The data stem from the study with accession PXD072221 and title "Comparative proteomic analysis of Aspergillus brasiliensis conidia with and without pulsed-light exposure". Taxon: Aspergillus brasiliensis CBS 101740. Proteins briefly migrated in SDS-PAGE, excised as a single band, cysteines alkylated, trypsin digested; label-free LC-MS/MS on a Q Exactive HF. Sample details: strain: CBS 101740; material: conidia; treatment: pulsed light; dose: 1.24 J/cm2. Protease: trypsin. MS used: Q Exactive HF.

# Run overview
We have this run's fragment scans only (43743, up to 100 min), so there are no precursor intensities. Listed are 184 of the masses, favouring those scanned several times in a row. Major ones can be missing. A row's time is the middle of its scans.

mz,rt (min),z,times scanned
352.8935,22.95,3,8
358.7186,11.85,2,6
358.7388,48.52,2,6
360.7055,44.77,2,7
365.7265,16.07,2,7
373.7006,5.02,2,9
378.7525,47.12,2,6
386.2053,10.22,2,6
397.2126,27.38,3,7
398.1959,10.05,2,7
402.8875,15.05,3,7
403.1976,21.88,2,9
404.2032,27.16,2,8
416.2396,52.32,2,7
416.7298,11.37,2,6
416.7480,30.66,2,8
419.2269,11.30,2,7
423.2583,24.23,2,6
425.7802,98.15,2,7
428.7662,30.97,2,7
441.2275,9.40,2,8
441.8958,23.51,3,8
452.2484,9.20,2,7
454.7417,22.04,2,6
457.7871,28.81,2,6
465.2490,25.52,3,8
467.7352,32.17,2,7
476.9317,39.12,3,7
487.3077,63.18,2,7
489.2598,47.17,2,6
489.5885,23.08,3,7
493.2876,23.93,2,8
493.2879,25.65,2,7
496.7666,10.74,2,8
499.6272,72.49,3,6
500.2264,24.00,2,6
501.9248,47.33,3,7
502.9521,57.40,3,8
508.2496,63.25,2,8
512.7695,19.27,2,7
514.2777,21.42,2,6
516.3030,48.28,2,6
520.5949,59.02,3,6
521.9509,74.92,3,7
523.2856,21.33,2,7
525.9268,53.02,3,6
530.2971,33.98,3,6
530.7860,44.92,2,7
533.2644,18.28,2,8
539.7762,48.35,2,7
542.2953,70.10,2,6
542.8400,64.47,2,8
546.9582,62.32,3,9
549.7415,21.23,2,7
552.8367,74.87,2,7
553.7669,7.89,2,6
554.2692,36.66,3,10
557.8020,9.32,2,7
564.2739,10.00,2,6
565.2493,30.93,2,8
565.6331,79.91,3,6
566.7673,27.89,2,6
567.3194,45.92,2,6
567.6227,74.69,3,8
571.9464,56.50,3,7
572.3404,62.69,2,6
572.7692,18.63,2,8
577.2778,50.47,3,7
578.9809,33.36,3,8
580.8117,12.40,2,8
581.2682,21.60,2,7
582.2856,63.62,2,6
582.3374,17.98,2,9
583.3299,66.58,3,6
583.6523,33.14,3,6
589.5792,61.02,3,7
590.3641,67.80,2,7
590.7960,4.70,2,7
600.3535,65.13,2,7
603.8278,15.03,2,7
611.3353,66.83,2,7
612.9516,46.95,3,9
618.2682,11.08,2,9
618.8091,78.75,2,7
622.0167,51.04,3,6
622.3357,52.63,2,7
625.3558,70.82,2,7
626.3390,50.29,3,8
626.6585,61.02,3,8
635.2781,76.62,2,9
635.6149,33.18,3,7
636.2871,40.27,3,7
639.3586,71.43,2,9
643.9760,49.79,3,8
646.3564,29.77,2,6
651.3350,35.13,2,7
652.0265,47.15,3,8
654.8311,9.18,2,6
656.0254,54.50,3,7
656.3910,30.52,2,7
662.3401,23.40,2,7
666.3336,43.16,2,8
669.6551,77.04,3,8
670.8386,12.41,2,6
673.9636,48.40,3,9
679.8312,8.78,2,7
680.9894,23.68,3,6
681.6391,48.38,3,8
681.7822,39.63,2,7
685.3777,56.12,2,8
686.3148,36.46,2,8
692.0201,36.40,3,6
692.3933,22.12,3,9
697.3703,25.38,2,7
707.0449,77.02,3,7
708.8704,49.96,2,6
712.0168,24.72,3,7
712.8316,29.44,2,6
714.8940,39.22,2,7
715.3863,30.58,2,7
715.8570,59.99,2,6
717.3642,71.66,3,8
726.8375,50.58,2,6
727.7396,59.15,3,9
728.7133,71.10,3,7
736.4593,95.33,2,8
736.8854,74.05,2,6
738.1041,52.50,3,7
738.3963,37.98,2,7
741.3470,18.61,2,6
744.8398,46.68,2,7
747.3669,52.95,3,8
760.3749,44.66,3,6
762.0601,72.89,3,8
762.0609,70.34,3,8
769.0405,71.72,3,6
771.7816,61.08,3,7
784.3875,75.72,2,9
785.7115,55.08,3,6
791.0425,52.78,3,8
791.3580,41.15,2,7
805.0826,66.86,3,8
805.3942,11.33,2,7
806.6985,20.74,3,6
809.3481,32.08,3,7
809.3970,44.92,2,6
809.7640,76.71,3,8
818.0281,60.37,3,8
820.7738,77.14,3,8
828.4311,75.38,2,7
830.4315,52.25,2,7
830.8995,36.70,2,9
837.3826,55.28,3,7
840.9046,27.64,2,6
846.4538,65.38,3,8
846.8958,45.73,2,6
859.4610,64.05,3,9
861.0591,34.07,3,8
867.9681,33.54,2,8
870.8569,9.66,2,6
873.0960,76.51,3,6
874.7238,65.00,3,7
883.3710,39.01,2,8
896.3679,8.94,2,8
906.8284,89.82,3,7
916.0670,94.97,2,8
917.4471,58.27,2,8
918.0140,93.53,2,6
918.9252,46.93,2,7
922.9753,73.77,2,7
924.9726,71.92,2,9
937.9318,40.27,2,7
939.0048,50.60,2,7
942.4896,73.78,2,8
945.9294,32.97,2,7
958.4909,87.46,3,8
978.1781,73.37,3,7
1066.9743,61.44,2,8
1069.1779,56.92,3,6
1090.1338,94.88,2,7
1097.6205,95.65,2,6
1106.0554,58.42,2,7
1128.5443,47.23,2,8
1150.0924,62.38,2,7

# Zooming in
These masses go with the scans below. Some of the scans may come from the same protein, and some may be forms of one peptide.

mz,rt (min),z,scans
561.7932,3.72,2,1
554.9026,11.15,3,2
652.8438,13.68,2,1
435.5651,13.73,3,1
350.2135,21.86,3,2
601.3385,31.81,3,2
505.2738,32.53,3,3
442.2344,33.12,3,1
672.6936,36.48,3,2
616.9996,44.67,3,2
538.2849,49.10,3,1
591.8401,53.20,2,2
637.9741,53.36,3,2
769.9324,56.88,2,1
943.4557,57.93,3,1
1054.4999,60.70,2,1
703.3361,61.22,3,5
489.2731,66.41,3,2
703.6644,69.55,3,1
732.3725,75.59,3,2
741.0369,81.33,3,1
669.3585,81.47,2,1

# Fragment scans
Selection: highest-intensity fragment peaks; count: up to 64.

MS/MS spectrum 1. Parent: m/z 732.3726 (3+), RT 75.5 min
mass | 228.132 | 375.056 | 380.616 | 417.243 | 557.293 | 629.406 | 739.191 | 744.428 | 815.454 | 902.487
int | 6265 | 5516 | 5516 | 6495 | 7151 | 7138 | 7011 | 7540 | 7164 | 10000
Sequence: ATVQDFLVNM(+15.99)SASADVLAQAK - 90%
Source protein: Cytochrome b-c1 complex subunit Rieske, mitochondrial (ASPBRDRAFT_114846, A0A1L9UZM5)
Explained peaks: {"228.132": "int. VQ", "417.243": "y4+", "629.406": "y6+", "744.428": "y7+", "815.454": "y8+", "902.487": "y9+"}

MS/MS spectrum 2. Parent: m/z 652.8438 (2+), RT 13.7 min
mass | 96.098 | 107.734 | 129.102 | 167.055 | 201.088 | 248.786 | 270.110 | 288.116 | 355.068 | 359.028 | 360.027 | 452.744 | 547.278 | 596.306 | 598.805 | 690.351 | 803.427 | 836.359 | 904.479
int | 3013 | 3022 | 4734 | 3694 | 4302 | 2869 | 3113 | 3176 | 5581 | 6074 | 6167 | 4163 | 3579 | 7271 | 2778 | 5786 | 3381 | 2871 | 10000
Sequence: AESITITNDKGR - 90%
Source protein: Endoplasmic reticulum chaperone BIP (ASPBRDRAFT_25437, A0A1L9V1X6)
Explained peaks: {"201.088": "b2+", "270.110": "b3-H2O+", "288.116": "b3+", "452.744": "y8++", "690.351": "y6+", "803.427": "y7+", "904.479": "y8+"}

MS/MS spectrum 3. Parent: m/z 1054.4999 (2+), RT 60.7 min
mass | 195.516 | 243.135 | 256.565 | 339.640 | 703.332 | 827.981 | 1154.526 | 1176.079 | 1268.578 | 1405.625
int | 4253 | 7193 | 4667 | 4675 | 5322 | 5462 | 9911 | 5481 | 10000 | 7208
Sequence: IEIEAFHNGEDFSETLTR - 60%; alternatively none of these - 40%
Source protein: Endoplasmic reticulum chaperone BIP (ASPBRDRAFT_25437, A0A1L9V1X6), if the peptide is right
Explained peaks: {"243.135": "b2+", "703.332": "y12++", "1154.526": "y10+", "1268.578": "y11+", "1405.625": "y12+"}

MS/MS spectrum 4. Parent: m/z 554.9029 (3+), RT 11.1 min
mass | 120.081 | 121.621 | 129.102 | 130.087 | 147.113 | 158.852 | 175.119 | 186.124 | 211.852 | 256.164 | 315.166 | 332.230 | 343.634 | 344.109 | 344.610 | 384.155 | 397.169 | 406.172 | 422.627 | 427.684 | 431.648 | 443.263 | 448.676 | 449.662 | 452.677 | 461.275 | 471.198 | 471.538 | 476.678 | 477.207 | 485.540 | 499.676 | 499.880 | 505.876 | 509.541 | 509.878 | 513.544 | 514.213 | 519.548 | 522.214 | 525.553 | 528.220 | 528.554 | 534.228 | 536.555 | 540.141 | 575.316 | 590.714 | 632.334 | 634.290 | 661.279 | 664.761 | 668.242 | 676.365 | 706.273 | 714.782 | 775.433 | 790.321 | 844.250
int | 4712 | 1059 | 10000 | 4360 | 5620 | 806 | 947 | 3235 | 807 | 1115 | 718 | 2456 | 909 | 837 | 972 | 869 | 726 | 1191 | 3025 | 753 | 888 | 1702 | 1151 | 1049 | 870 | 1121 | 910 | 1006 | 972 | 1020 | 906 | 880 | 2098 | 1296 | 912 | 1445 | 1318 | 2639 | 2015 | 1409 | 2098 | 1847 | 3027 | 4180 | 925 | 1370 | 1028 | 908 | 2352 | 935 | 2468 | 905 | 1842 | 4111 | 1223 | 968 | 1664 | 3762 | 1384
Sequence: no confident match

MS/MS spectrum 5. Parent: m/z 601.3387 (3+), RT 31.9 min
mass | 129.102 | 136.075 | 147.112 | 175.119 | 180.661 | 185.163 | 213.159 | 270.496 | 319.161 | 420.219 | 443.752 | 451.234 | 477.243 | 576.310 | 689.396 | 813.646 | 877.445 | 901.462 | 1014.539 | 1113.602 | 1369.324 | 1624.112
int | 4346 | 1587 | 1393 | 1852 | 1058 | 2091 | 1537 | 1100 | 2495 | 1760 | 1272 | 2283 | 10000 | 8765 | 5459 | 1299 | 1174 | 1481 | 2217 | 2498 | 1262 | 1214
Sequence: VKKSEVDDIVLVGGSTR - 90%
Source protein: Endoplasmic reticulum chaperone BIP (ASPBRDRAFT_25437, A0A1L9V1X6)
Explained peaks: {"175.119": "y1+", "185.163": "int. IV-CO", "213.159": "int. IV", "420.219": "y4+", "451.234": "b8++", "477.243": "y5+", "576.310": "y6+", "689.396": "y7+", "901.462": "b8+", "1014.539": "b9+", "1113.602": "b10+"}

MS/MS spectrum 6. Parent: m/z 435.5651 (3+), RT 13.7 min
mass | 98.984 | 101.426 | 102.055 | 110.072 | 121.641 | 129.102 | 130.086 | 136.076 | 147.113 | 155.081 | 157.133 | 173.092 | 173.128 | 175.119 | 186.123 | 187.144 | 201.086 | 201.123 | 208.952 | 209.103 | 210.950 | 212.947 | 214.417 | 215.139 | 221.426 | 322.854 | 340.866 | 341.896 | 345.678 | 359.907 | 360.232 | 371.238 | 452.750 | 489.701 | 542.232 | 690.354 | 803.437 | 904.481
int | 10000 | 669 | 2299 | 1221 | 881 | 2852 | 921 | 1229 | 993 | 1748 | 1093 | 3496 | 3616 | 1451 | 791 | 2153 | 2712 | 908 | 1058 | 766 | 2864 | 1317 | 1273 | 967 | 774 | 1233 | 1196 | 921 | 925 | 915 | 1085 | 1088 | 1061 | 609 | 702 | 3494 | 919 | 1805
The same neutral mass as scan 2, in a different charge state and at about the same time. Recurring here: that scan's b2+, y6+, y7+, y8+ and y8++.
Sequence: AESITITNDKGR - 99%
Source protein: Endoplasmic reticulum chaperone BIP (ASPBRDRAFT_25437, A0A1L9V1X6)
Explained peaks: {"102.055": "imm(E)", "173.092": "a2+", "175.119": "y1+", "201.086": "b2+", "345.678": "y6++", "360.232": "y3+", "452.750": "y8++", "690.354": "y6+", "803.437": "y7+", "904.481": "y8+"}

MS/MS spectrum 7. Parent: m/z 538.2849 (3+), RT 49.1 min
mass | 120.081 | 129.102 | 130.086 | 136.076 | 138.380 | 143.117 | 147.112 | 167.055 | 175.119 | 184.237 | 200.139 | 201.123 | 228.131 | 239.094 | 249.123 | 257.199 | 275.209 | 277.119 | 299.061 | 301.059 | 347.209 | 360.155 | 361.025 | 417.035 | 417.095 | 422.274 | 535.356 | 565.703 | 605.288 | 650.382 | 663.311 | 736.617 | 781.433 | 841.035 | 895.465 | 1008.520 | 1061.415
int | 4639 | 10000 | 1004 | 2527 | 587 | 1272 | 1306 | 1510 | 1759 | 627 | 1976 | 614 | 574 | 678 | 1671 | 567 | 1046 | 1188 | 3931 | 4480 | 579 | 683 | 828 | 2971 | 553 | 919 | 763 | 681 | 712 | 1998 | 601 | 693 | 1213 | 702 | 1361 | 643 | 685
Sequence: AKFEELNMDLFKK - 99%
Source protein: Endoplasmic reticulum chaperone BIP (ASPBRDRAFT_25437, A0A1L9V1X6)
Explained peaks: {"120.081": "imm(F)", "129.102": "y1-H2O+", "130.086": "y1-NH3+", "147.112": "y1+", "200.139": "b2+", "275.209": "y2+", "347.209": "b3+", "360.155": "int. MDL", "422.274": "y3+", "535.356": "y4+", "605.288": "b5+", "650.382": "y5+", "781.433": "y6+", "895.465": "y7+"}

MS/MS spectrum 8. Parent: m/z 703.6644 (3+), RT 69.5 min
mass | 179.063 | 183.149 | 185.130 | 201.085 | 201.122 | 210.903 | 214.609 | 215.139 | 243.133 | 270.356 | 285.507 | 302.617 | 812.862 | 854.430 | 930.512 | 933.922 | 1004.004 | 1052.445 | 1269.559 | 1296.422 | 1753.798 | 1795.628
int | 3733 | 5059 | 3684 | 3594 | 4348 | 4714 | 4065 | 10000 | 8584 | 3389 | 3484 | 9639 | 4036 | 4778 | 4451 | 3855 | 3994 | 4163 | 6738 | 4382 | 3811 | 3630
Sequence: IEIEAFHN(+0.98)GEDFSETLTR - 40%; alternatively none of these - 60%
Source protein: Endoplasmic reticulum chaperone BIP (ASPBRDRAFT_25437, A0A1L9V1X6), if the peptide is right
Explained peaks: {"215.139": "a2+", "243.133": "b2+", "812.862": "y14++", "933.922": "y16++", "1269.559": "y11+"}

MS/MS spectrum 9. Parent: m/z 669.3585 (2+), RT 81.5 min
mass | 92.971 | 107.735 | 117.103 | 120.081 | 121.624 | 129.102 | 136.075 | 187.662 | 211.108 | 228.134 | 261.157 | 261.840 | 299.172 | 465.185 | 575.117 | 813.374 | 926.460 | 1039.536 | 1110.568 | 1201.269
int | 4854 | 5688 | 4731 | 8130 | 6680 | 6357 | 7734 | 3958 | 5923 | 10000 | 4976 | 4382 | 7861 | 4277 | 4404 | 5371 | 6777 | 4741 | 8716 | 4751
Sequence: VQALLEEFFGGK - 90%
Source protein: Endoplasmic reticulum chaperone BIP (ASPBRDRAFT_25437, A0A1L9V1X6)
Explained peaks: {"120.081": "imm(F)", "129.102": "y1-H2O+", "211.108": "b2-NH3+", "228.134": "b2+", "261.157": "y3+", "299.172": "b3+", "813.374": "y7+", "926.460": "y8+", "1039.536": "y9+", "1110.568": "y10+"}

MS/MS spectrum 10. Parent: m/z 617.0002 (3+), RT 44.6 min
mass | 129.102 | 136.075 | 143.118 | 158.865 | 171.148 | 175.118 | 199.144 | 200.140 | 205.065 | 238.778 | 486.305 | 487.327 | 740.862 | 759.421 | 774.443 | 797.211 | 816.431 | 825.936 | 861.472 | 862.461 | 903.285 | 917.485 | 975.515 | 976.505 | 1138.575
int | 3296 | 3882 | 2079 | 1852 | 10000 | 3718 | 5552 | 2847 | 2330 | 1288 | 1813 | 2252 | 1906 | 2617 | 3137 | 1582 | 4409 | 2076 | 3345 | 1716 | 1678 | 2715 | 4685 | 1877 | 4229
Sequence: VVVADNLYNSSAEALKR - 99%
Source protein: UDP-glucose 4-epimerase (ASPBRDRAFT_190464, A0A1L9UZN8)
Explained peaks: {"136.075": "imm(Y)", "171.148": "a2+", "175.118": "y1+", "199.144": "b2+", "200.140": "y3-NH3++", "487.327": "y4+", "740.862": "y13++", "774.443": "y7+", "825.936": "y15++", "861.472": "y8+", "975.515": "y9+", "1138.575": "y10+"}

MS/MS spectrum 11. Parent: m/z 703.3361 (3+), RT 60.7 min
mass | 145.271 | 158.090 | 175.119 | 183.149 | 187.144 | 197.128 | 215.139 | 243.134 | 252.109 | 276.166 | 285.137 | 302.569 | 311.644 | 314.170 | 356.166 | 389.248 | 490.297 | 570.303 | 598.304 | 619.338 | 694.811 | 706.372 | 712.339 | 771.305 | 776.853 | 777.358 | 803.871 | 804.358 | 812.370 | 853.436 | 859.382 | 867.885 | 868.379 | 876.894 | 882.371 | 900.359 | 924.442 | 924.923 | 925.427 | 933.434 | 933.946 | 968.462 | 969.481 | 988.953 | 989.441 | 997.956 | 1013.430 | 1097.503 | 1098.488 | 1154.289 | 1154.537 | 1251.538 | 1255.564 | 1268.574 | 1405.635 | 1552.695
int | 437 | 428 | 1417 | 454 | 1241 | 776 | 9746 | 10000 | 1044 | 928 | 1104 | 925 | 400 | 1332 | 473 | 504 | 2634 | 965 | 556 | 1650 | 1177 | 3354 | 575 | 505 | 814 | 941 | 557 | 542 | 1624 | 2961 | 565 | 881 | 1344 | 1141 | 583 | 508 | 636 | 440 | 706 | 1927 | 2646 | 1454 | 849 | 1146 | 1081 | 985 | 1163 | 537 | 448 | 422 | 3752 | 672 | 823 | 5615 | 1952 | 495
Sequence: IEIEAFHNGEDFSETLTR - 99%
Source protein: Endoplasmic reticulum chaperone BIP (ASPBRDRAFT_25437, A0A1L9V1X6)
Explained peaks: {"158.090": "y1-NH3+", "175.119": "y1+", "215.139": "a2+", "243.134": "b2+", "252.109": "int. HN", "276.166": "y2+", "285.137": "int. FH", "314.170": "int. IEA", "389.248": "y3+", "490.297": "y4+", "619.338": "y5+", "694.811": "y12-NH3++", "706.372": "y6+", "776.853": "y13++", "777.358": "y13++ M+1", "803.871": "y14-NH3++", "812.370": "y14++", "853.436": "y7+", "867.885": "y15-H2O++", "868.379": "y15-NH3++", "876.894": "y15++", "924.442": "y16-H2O++", "924.923": "y16-NH3++", "925.427": "y16-NH3++ M+1", "933.434": "y16++", "968.462": "y8+", "988.953": "y17-H2O++", "989.441": "y17-NH3++", "997.956": "y17++", "1097.503": "y9+", "1154.537": "y10+", "1251.538": "y11-NH3+", "1255.564": "b11+", "1268.574": "y11+", "1405.635": "y12+", "1552.695": "y13+"}

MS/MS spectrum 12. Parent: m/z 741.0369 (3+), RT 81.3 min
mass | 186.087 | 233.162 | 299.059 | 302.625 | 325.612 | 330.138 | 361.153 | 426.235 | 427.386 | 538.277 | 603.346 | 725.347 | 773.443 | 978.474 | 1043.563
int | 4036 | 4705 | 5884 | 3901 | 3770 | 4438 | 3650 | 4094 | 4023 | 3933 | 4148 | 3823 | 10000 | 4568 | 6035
Sequence: SNQVFSYFM(+15.99)AGSLGLASAVGAK - 60%; alternatively none of these - 40%
Source protein: Cytochrome b-c1 complex subunit Rieske, mitochondrial (ASPBRDRAFT_114846, A0A1L9UZM5), if the peptide is right
Explained peaks: {"330.138": "b3+", "603.346": "y7+", "773.443": "y9+"}

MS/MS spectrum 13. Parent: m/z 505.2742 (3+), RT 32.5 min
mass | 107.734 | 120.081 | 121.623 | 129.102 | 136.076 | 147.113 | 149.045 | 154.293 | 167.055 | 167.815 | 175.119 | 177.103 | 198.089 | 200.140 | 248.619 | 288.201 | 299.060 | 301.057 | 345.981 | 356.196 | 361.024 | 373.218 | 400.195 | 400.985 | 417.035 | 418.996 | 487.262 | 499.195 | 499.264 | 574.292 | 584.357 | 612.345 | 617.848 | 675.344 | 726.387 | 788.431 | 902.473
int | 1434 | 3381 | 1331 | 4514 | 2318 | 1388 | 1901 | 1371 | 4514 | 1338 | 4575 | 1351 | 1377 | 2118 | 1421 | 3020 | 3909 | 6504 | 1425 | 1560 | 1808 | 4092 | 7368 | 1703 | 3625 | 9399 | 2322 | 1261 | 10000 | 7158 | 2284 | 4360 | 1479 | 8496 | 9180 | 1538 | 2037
Sequence: RAGDVLNLTSNPTR - 99%
Source protein: UDP-glucose 4-epimerase (ASPBRDRAFT_190464, A0A1L9UZN8)
Explained peaks: {"175.119": "y1+", "356.196": "y3-NH3+", "373.218": "y3+", "400.195": "b4+", "487.262": "y4+", "499.264": "b5+", "574.292": "y5+", "612.345": "b6+", "675.344": "y6+", "726.387": "b7+", "788.431": "y7+", "902.473": "y8+"}

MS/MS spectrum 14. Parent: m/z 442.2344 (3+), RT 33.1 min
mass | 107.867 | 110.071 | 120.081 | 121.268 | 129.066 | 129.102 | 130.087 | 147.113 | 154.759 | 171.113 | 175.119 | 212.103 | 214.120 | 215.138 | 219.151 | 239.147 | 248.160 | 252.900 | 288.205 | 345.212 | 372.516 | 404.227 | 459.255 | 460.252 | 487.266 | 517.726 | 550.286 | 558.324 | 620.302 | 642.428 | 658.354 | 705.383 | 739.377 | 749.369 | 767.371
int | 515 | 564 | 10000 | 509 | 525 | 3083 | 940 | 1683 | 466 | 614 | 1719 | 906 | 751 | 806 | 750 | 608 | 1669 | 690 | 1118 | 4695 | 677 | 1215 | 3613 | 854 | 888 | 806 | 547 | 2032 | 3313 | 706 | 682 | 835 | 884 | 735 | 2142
Sequence: KFGATDFVNPTK - 99%
Source protein: S-(hydroxymethyl)glutathione dehydrogenase (ASPBRDRAFT_33715, A0A1L9U8G9)
Explained peaks: {"120.081": "imm(F)", "129.066": "int. GA", "129.102": "y1-H2O+", "130.087": "y1-NH3+", "147.113": "y1+", "212.103": "int. NP", "214.120": "int. VN", "248.160": "y2+", "345.212": "y3+", "404.227": "b4+", "459.255": "y4+", "487.266": "b5-H2O+", "558.324": "y5+", "620.302": "b6+", "739.377": "a7+", "767.371": "b7+"}

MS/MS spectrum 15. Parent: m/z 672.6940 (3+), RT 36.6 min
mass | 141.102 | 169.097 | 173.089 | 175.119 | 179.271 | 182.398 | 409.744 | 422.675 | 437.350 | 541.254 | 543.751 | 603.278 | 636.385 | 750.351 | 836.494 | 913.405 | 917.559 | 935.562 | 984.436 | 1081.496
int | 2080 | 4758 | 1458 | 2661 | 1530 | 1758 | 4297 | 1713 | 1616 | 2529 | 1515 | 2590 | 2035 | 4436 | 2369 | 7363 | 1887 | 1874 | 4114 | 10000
Sequence: KVTHAVVTVPAYFNDAQR - 90%
Source protein: Endoplasmic reticulum chaperone BIP (ASPBRDRAFT_25437, A0A1L9V1X6)
Explained peaks: {"141.102": "int. PA-CO", "169.097": "int. PA", "175.119": "y1+", "409.744": "b8-H2O++", "541.254": "y9++", "603.278": "y5+", "636.385": "b6+", "750.351": "y6+", "836.494": "b8+", "913.405": "y7+", "917.559": "b9-H2O+", "935.562": "b9+", "984.436": "y8+", "1081.496": "y9+"}

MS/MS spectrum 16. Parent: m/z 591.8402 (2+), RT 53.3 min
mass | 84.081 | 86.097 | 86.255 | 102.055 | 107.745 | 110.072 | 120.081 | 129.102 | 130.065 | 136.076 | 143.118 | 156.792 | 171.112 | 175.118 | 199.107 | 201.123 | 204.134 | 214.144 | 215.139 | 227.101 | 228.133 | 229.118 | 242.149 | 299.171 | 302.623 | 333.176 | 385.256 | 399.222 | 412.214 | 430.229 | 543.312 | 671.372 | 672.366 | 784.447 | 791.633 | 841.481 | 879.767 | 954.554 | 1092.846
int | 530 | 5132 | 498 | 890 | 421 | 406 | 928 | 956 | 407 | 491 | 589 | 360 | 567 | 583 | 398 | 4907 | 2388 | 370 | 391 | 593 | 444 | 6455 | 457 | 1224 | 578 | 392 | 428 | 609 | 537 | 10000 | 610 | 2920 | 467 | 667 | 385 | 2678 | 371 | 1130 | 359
Sequence: VEIGLGAIPEGK - 99%
Source protein: Cytochrome b-c1 complex subunit Rieske, mitochondrial (ASPBRDRAFT_114846, A0A1L9UZM5)
Explained peaks: {"84.081": "imm(K-NH3)", "86.097": "imm(L/I)", "102.055": "imm(E)", "129.102": "y1-H2O+", "143.118": "int. IG-CO", "171.112": "int. IG", "199.107": "int. PE-CO", "201.123": "a2+", "204.134": "y2+", "227.101": "int. PE", "228.133": "int. GLG", "229.118": "b2+", "242.149": "int. LGA", "299.171": "int. GLGA", "333.176": "y3+", "399.222": "b4+", "412.214": "y4-H2O+", "430.229": "y4+", "543.312": "y5+", "671.372": "y7+", "784.447": "y8+", "841.481": "y9+", "954.554": "y10+"}

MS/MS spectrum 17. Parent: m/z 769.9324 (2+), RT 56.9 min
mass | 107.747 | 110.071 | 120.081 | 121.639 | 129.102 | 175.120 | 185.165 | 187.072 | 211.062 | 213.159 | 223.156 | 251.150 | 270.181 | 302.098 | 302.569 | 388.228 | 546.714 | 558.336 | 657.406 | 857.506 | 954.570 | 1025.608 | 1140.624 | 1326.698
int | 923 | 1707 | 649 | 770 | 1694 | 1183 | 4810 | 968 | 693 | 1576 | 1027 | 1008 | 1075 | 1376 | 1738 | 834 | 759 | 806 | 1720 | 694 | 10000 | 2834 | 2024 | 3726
Sequence: LVGEDAPSIVAVNVR - 99%
Source protein: CENP-V/GFA domain-containing protein (ASPBRDRAFT_43650, A0A1L9UKS7)
Explained peaks: {"175.120": "y1+", "185.165": "a2+", "187.072": "int. GE", "213.159": "b2+", "270.181": "b3+", "302.098": "int. GED", "388.228": "y3+", "558.336": "y5+", "657.406": "y6+", "857.506": "y8+", "954.570": "y9+", "1025.608": "y10+", "1140.624": "y11+", "1326.698": "y13+"}

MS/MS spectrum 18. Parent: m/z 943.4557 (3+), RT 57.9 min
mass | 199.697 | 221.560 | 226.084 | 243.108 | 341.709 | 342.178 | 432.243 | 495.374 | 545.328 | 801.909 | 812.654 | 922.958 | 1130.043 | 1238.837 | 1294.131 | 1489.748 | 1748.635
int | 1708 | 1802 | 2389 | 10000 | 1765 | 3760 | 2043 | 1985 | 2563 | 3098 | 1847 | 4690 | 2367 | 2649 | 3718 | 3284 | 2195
Sequence: NQVNDENGLGGQIDEDDKQTILDAVK - 90%
Source protein: Endoplasmic reticulum chaperone BIP (ASPBRDRAFT_25437, A0A1L9V1X6)
Explained peaks: {"226.084": "b2-NH3+", "243.108": "b2+", "342.178": "b3+", "432.243": "y4+", "545.328": "y5+", "801.909": "y14++", "922.958": "y17++", "1489.748": "y13+"}

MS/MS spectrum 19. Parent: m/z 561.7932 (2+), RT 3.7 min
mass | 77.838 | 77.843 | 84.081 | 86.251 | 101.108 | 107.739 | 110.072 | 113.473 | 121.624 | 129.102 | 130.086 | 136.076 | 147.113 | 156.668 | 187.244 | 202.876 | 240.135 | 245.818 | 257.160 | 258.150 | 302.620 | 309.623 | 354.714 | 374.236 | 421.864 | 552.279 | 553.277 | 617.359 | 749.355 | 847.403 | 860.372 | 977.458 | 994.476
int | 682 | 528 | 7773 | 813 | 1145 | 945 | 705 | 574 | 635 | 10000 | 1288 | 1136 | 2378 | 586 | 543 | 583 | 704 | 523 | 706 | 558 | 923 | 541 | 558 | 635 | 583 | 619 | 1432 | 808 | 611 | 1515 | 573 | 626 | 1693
Sequence: KFDDKDVQK - 99%
Source protein: Endoplasmic reticulum chaperone BIP (ASPBRDRAFT_25437, A0A1L9V1X6)
Explained peaks: {"84.081": "imm(K-NH3)", "101.108": "a1+", "129.102": "y1-H2O+", "130.086": "y1-NH3+", "147.113": "y1+", "257.160": "y2-H2O+", "374.236": "y3+", "553.277": "p-NH3++", "617.359": "y5+", "749.355": "b6+", "847.403": "y7+", "977.458": "y8-NH3+", "994.476": "y8+"}

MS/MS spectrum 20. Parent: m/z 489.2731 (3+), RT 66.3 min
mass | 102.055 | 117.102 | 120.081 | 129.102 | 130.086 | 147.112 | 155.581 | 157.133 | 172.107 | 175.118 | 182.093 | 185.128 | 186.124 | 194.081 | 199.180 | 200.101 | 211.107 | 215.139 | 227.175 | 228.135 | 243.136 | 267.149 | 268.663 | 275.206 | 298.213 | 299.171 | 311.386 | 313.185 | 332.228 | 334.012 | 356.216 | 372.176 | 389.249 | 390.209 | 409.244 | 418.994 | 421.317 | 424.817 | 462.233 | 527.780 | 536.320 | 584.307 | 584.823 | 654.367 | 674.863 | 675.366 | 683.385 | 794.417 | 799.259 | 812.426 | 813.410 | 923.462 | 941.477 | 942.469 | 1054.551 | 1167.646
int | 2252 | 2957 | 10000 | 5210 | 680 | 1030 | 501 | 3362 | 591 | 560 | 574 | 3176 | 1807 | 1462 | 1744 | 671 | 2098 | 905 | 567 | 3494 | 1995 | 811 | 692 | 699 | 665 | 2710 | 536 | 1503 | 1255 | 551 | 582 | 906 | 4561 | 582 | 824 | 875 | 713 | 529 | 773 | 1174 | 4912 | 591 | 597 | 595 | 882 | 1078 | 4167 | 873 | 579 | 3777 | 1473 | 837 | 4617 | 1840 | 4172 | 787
Compared with scan 9, this peptide measures about 128.10 Da heavier. Recurring here: that scan's b2+ and b3+. Moved by the same mass: that scan's y3+ to 389.249 (y4+ here), y7+ to 941.477 (y8+ here), y8+ to 1054.551 (y9+ here), y9+ to 1167.646 (y10+ here).
Sequence: VQALLEEFFGGKK - 99%
Source protein: Endoplasmic reticulum chaperone BIP (ASPBRDRAFT_25437, A0A1L9V1X6)
Explained peaks: {"102.055": "imm(E)", "120.081": "imm(F)", "129.102": "y1-H2O+", "130.086": "y1-NH3+", "147.112": "y1+", "157.133": "int. AL-CO", "172.107": "int. QA-CO", "185.128": "int. AL", "186.124": "int. GK", "199.180": "int. LL-CO", "200.101": "int. QA", "211.107": "b2-NH3+", "227.175": "int. LL", "228.135": "b2+", "268.663": "y5++", "275.206": "y2+", "298.213": "int. ALL", "299.171": "b3+", "313.185": "int. QAL", "332.228": "y3+", "356.216": "int. LLE", "372.176": "int. LEE", "389.249": "y4+", "390.209": "int. FGGK", "462.233": "y8-H2O++", "527.780": "y9++", "536.320": "y5+", "674.863": "y12-H2O++", "675.366": "y12-H2O++ M+1", "683.385": "y6+", "794.417": "y7-H2O+", "812.426": "y7+", "923.462": "y8-H2O+", "941.477": "y8+", "1054.551": "y9+", "1167.646": "y10+"}

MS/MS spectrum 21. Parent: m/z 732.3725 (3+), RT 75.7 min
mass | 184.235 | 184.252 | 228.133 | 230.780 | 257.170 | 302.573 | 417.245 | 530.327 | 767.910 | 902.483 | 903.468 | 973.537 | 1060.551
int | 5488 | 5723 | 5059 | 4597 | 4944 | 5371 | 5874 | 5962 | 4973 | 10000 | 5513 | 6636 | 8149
Sequence: ATVQDFLVNM(+15.99)SASADVLAQAK - 90%
Source protein: Cytochrome b-c1 complex subunit Rieske, mitochondrial (ASPBRDRAFT_114846, A0A1L9UZM5)
Explained peaks: {"228.133": "int. VQ", "417.245": "y4+", "530.327": "y5+", "902.483": "y9+", "973.537": "y10+", "1060.551": "y11+"}

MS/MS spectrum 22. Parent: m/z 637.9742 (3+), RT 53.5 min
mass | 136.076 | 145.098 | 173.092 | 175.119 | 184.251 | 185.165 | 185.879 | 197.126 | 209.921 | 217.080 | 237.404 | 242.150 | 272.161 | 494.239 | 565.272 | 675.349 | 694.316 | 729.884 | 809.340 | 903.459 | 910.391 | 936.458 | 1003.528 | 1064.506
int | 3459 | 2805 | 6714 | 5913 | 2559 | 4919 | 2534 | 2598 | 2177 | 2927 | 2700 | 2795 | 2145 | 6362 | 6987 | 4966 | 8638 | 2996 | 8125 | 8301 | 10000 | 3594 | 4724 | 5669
Sequence: KAEFAQLDVTDEAGFDR - 99%
Source protein: UDP-glucose 4-epimerase (ASPBRDRAFT_190464, A0A1L9UZN8)
Explained peaks: {"175.119": "y1+", "217.080": "int. TD", "242.150": "int. QL", "494.239": "y4+", "565.272": "y5+", "675.349": "b6+", "694.316": "y6+", "809.340": "y7+", "903.459": "b8+", "910.391": "y8+"}

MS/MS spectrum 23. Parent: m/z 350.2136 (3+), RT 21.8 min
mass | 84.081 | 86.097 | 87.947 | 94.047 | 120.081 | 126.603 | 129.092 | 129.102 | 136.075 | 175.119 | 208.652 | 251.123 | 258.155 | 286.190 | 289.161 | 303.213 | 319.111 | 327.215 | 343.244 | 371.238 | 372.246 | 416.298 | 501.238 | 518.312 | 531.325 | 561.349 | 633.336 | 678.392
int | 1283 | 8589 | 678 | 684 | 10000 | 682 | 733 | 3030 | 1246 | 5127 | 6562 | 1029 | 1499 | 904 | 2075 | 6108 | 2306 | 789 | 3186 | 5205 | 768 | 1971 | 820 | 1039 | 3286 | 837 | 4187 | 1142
Sequence: RTIFDIKR - 99%
Source protein: Endoplasmic reticulum chaperone BIP (ASPBRDRAFT_25437, A0A1L9V1X6)
Explained peaks: {"84.081": "imm(K-NH3)", "86.097": "imm(L/I)", "120.081": "imm(F)", "175.119": "y1+", "208.652": "y3++", "258.155": "b2+", "286.190": "y2-NH3+", "303.213": "y2+", "343.244": "a3+", "371.238": "b3+", "416.298": "y3+", "518.312": "b4+", "531.325": "y4+", "633.336": "b5+", "678.392": "y5+"}

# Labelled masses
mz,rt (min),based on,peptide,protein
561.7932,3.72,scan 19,KFDDKDVQK,Endoplasmic reticulum chaperone BIP (A0A1L9V1X6)
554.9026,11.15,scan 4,no label,-
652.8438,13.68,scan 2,AESITITNDKGR,Endoplasmic reticulum chaperone BIP (A0A1L9V1X6)
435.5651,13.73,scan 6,AESITITNDKGR,Endoplasmic reticulum chaperone BIP (A0A1L9V1X6)
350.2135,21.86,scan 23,RTIFDIKR,Endoplasmic reticulum chaperone BIP (A0A1L9V1X6)
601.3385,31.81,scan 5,VKKSEVDDIVLVGGSTR,Endoplasmic reticulum chaperone BIP (A0A1L9V1X6)
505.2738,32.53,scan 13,RAGDVLNLTSNPTR,UDP-glucose 4-epimerase (A0A1L9UZN8)
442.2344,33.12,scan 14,KFGATDFVNPTK,S-(hydroxymethyl)glutathione dehydrogenase (A0A1L9U8G9)
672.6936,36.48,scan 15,KVTHAVVTVPAYFNDAQR,Endoplasmic reticulum chaperone BIP (A0A1L9V1X6)
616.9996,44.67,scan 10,VVVADNLYNSSAEALKR,UDP-glucose 4-epimerase (A0A1L9UZN8)
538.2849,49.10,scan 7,AKFEELNMDLFKK,Endoplasmic reticulum chaperone BIP (A0A1L9V1X6)
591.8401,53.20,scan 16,VEIGLGAIPEGK,"Cytochrome b-c1 complex subunit Rieske, mitochondrial (A0A1L9UZM5)"
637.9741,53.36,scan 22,KAEFAQLDVTDEAGFDR,UDP-glucose 4-epimerase (A0A1L9UZN8)
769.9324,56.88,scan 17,LVGEDAPSIVAVNVR,CENP-V/GFA domain-containing protein (A0A1L9UKS7)
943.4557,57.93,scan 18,NQVNDENGLGGQIDEDDKQTILDAVK,Endoplasmic reticulum chaperone BIP (A0A1L9V1X6)
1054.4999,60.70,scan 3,IEIEAFHNGEDFSETLTR (uncertain),"Endoplasmic reticulum chaperone BIP (A0A1L9V1X6), if the peptide is right"
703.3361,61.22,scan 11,IEIEAFHNGEDFSETLTR,Endoplasmic reticulum chaperone BIP (A0A1L9V1X6)
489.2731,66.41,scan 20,VQALLEEFFGGKK,Endoplasmic reticulum chaperone BIP (A0A1L9V1X6)
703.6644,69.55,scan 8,IEIEAFHN(+0.98)GEDFSETLTR (only a guess),"Endoplasmic reticulum chaperone BIP (A0A1L9V1X6), if the peptide is right"
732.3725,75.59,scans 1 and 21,ATVQDFLVNM(+15.99)SASADVLAQAK,"Cytochrome b-c1 complex subunit Rieske, mitochondrial (A0A1L9UZM5)"
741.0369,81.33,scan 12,SNQVFSYFM(+15.99)AGSLGLASAVGAK (uncertain),"Cytochrome b-c1 complex subunit Rieske, mitochondrial (A0A1L9UZM5), if the peptide is right"
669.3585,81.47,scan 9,VQALLEEFFGGK,Endoplasmic reticulum chaperone BIP (A0A1L9V1X6)

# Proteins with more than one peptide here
- Scans 1, 16 and 21: 2 peptides of Cytochrome b-c1 complex subunit Rieske, mitochondrial (ASPBRDRAFT_114846, A0A1L9UZM5). These scans cover residues 95-127 of its 238 residues. Scan 12 may belong here too.
- Scans 2, 5, 6, 7, 9, 11, 15, 18, 19, 20 and 23: 10 peptides of Endoplasmic reticulum chaperone BIP (ASPBRDRAFT_25437, A0A1L9V1X6). These scans cover residues 110-117, 122-130, 183-200, 326-356, 370-386, 390-402, 540-551 and 593-618 of its 672 residues. Scans 3 and 8 may belong here too.
- Scans 10, 13 and 22: 3 peptides of UDP-glucose 4-epimerase (ASPBRDRAFT_190464, A0A1L9UZN8). These scans cover residues 30-46, 54-70 and 313-326 of its 371 residues.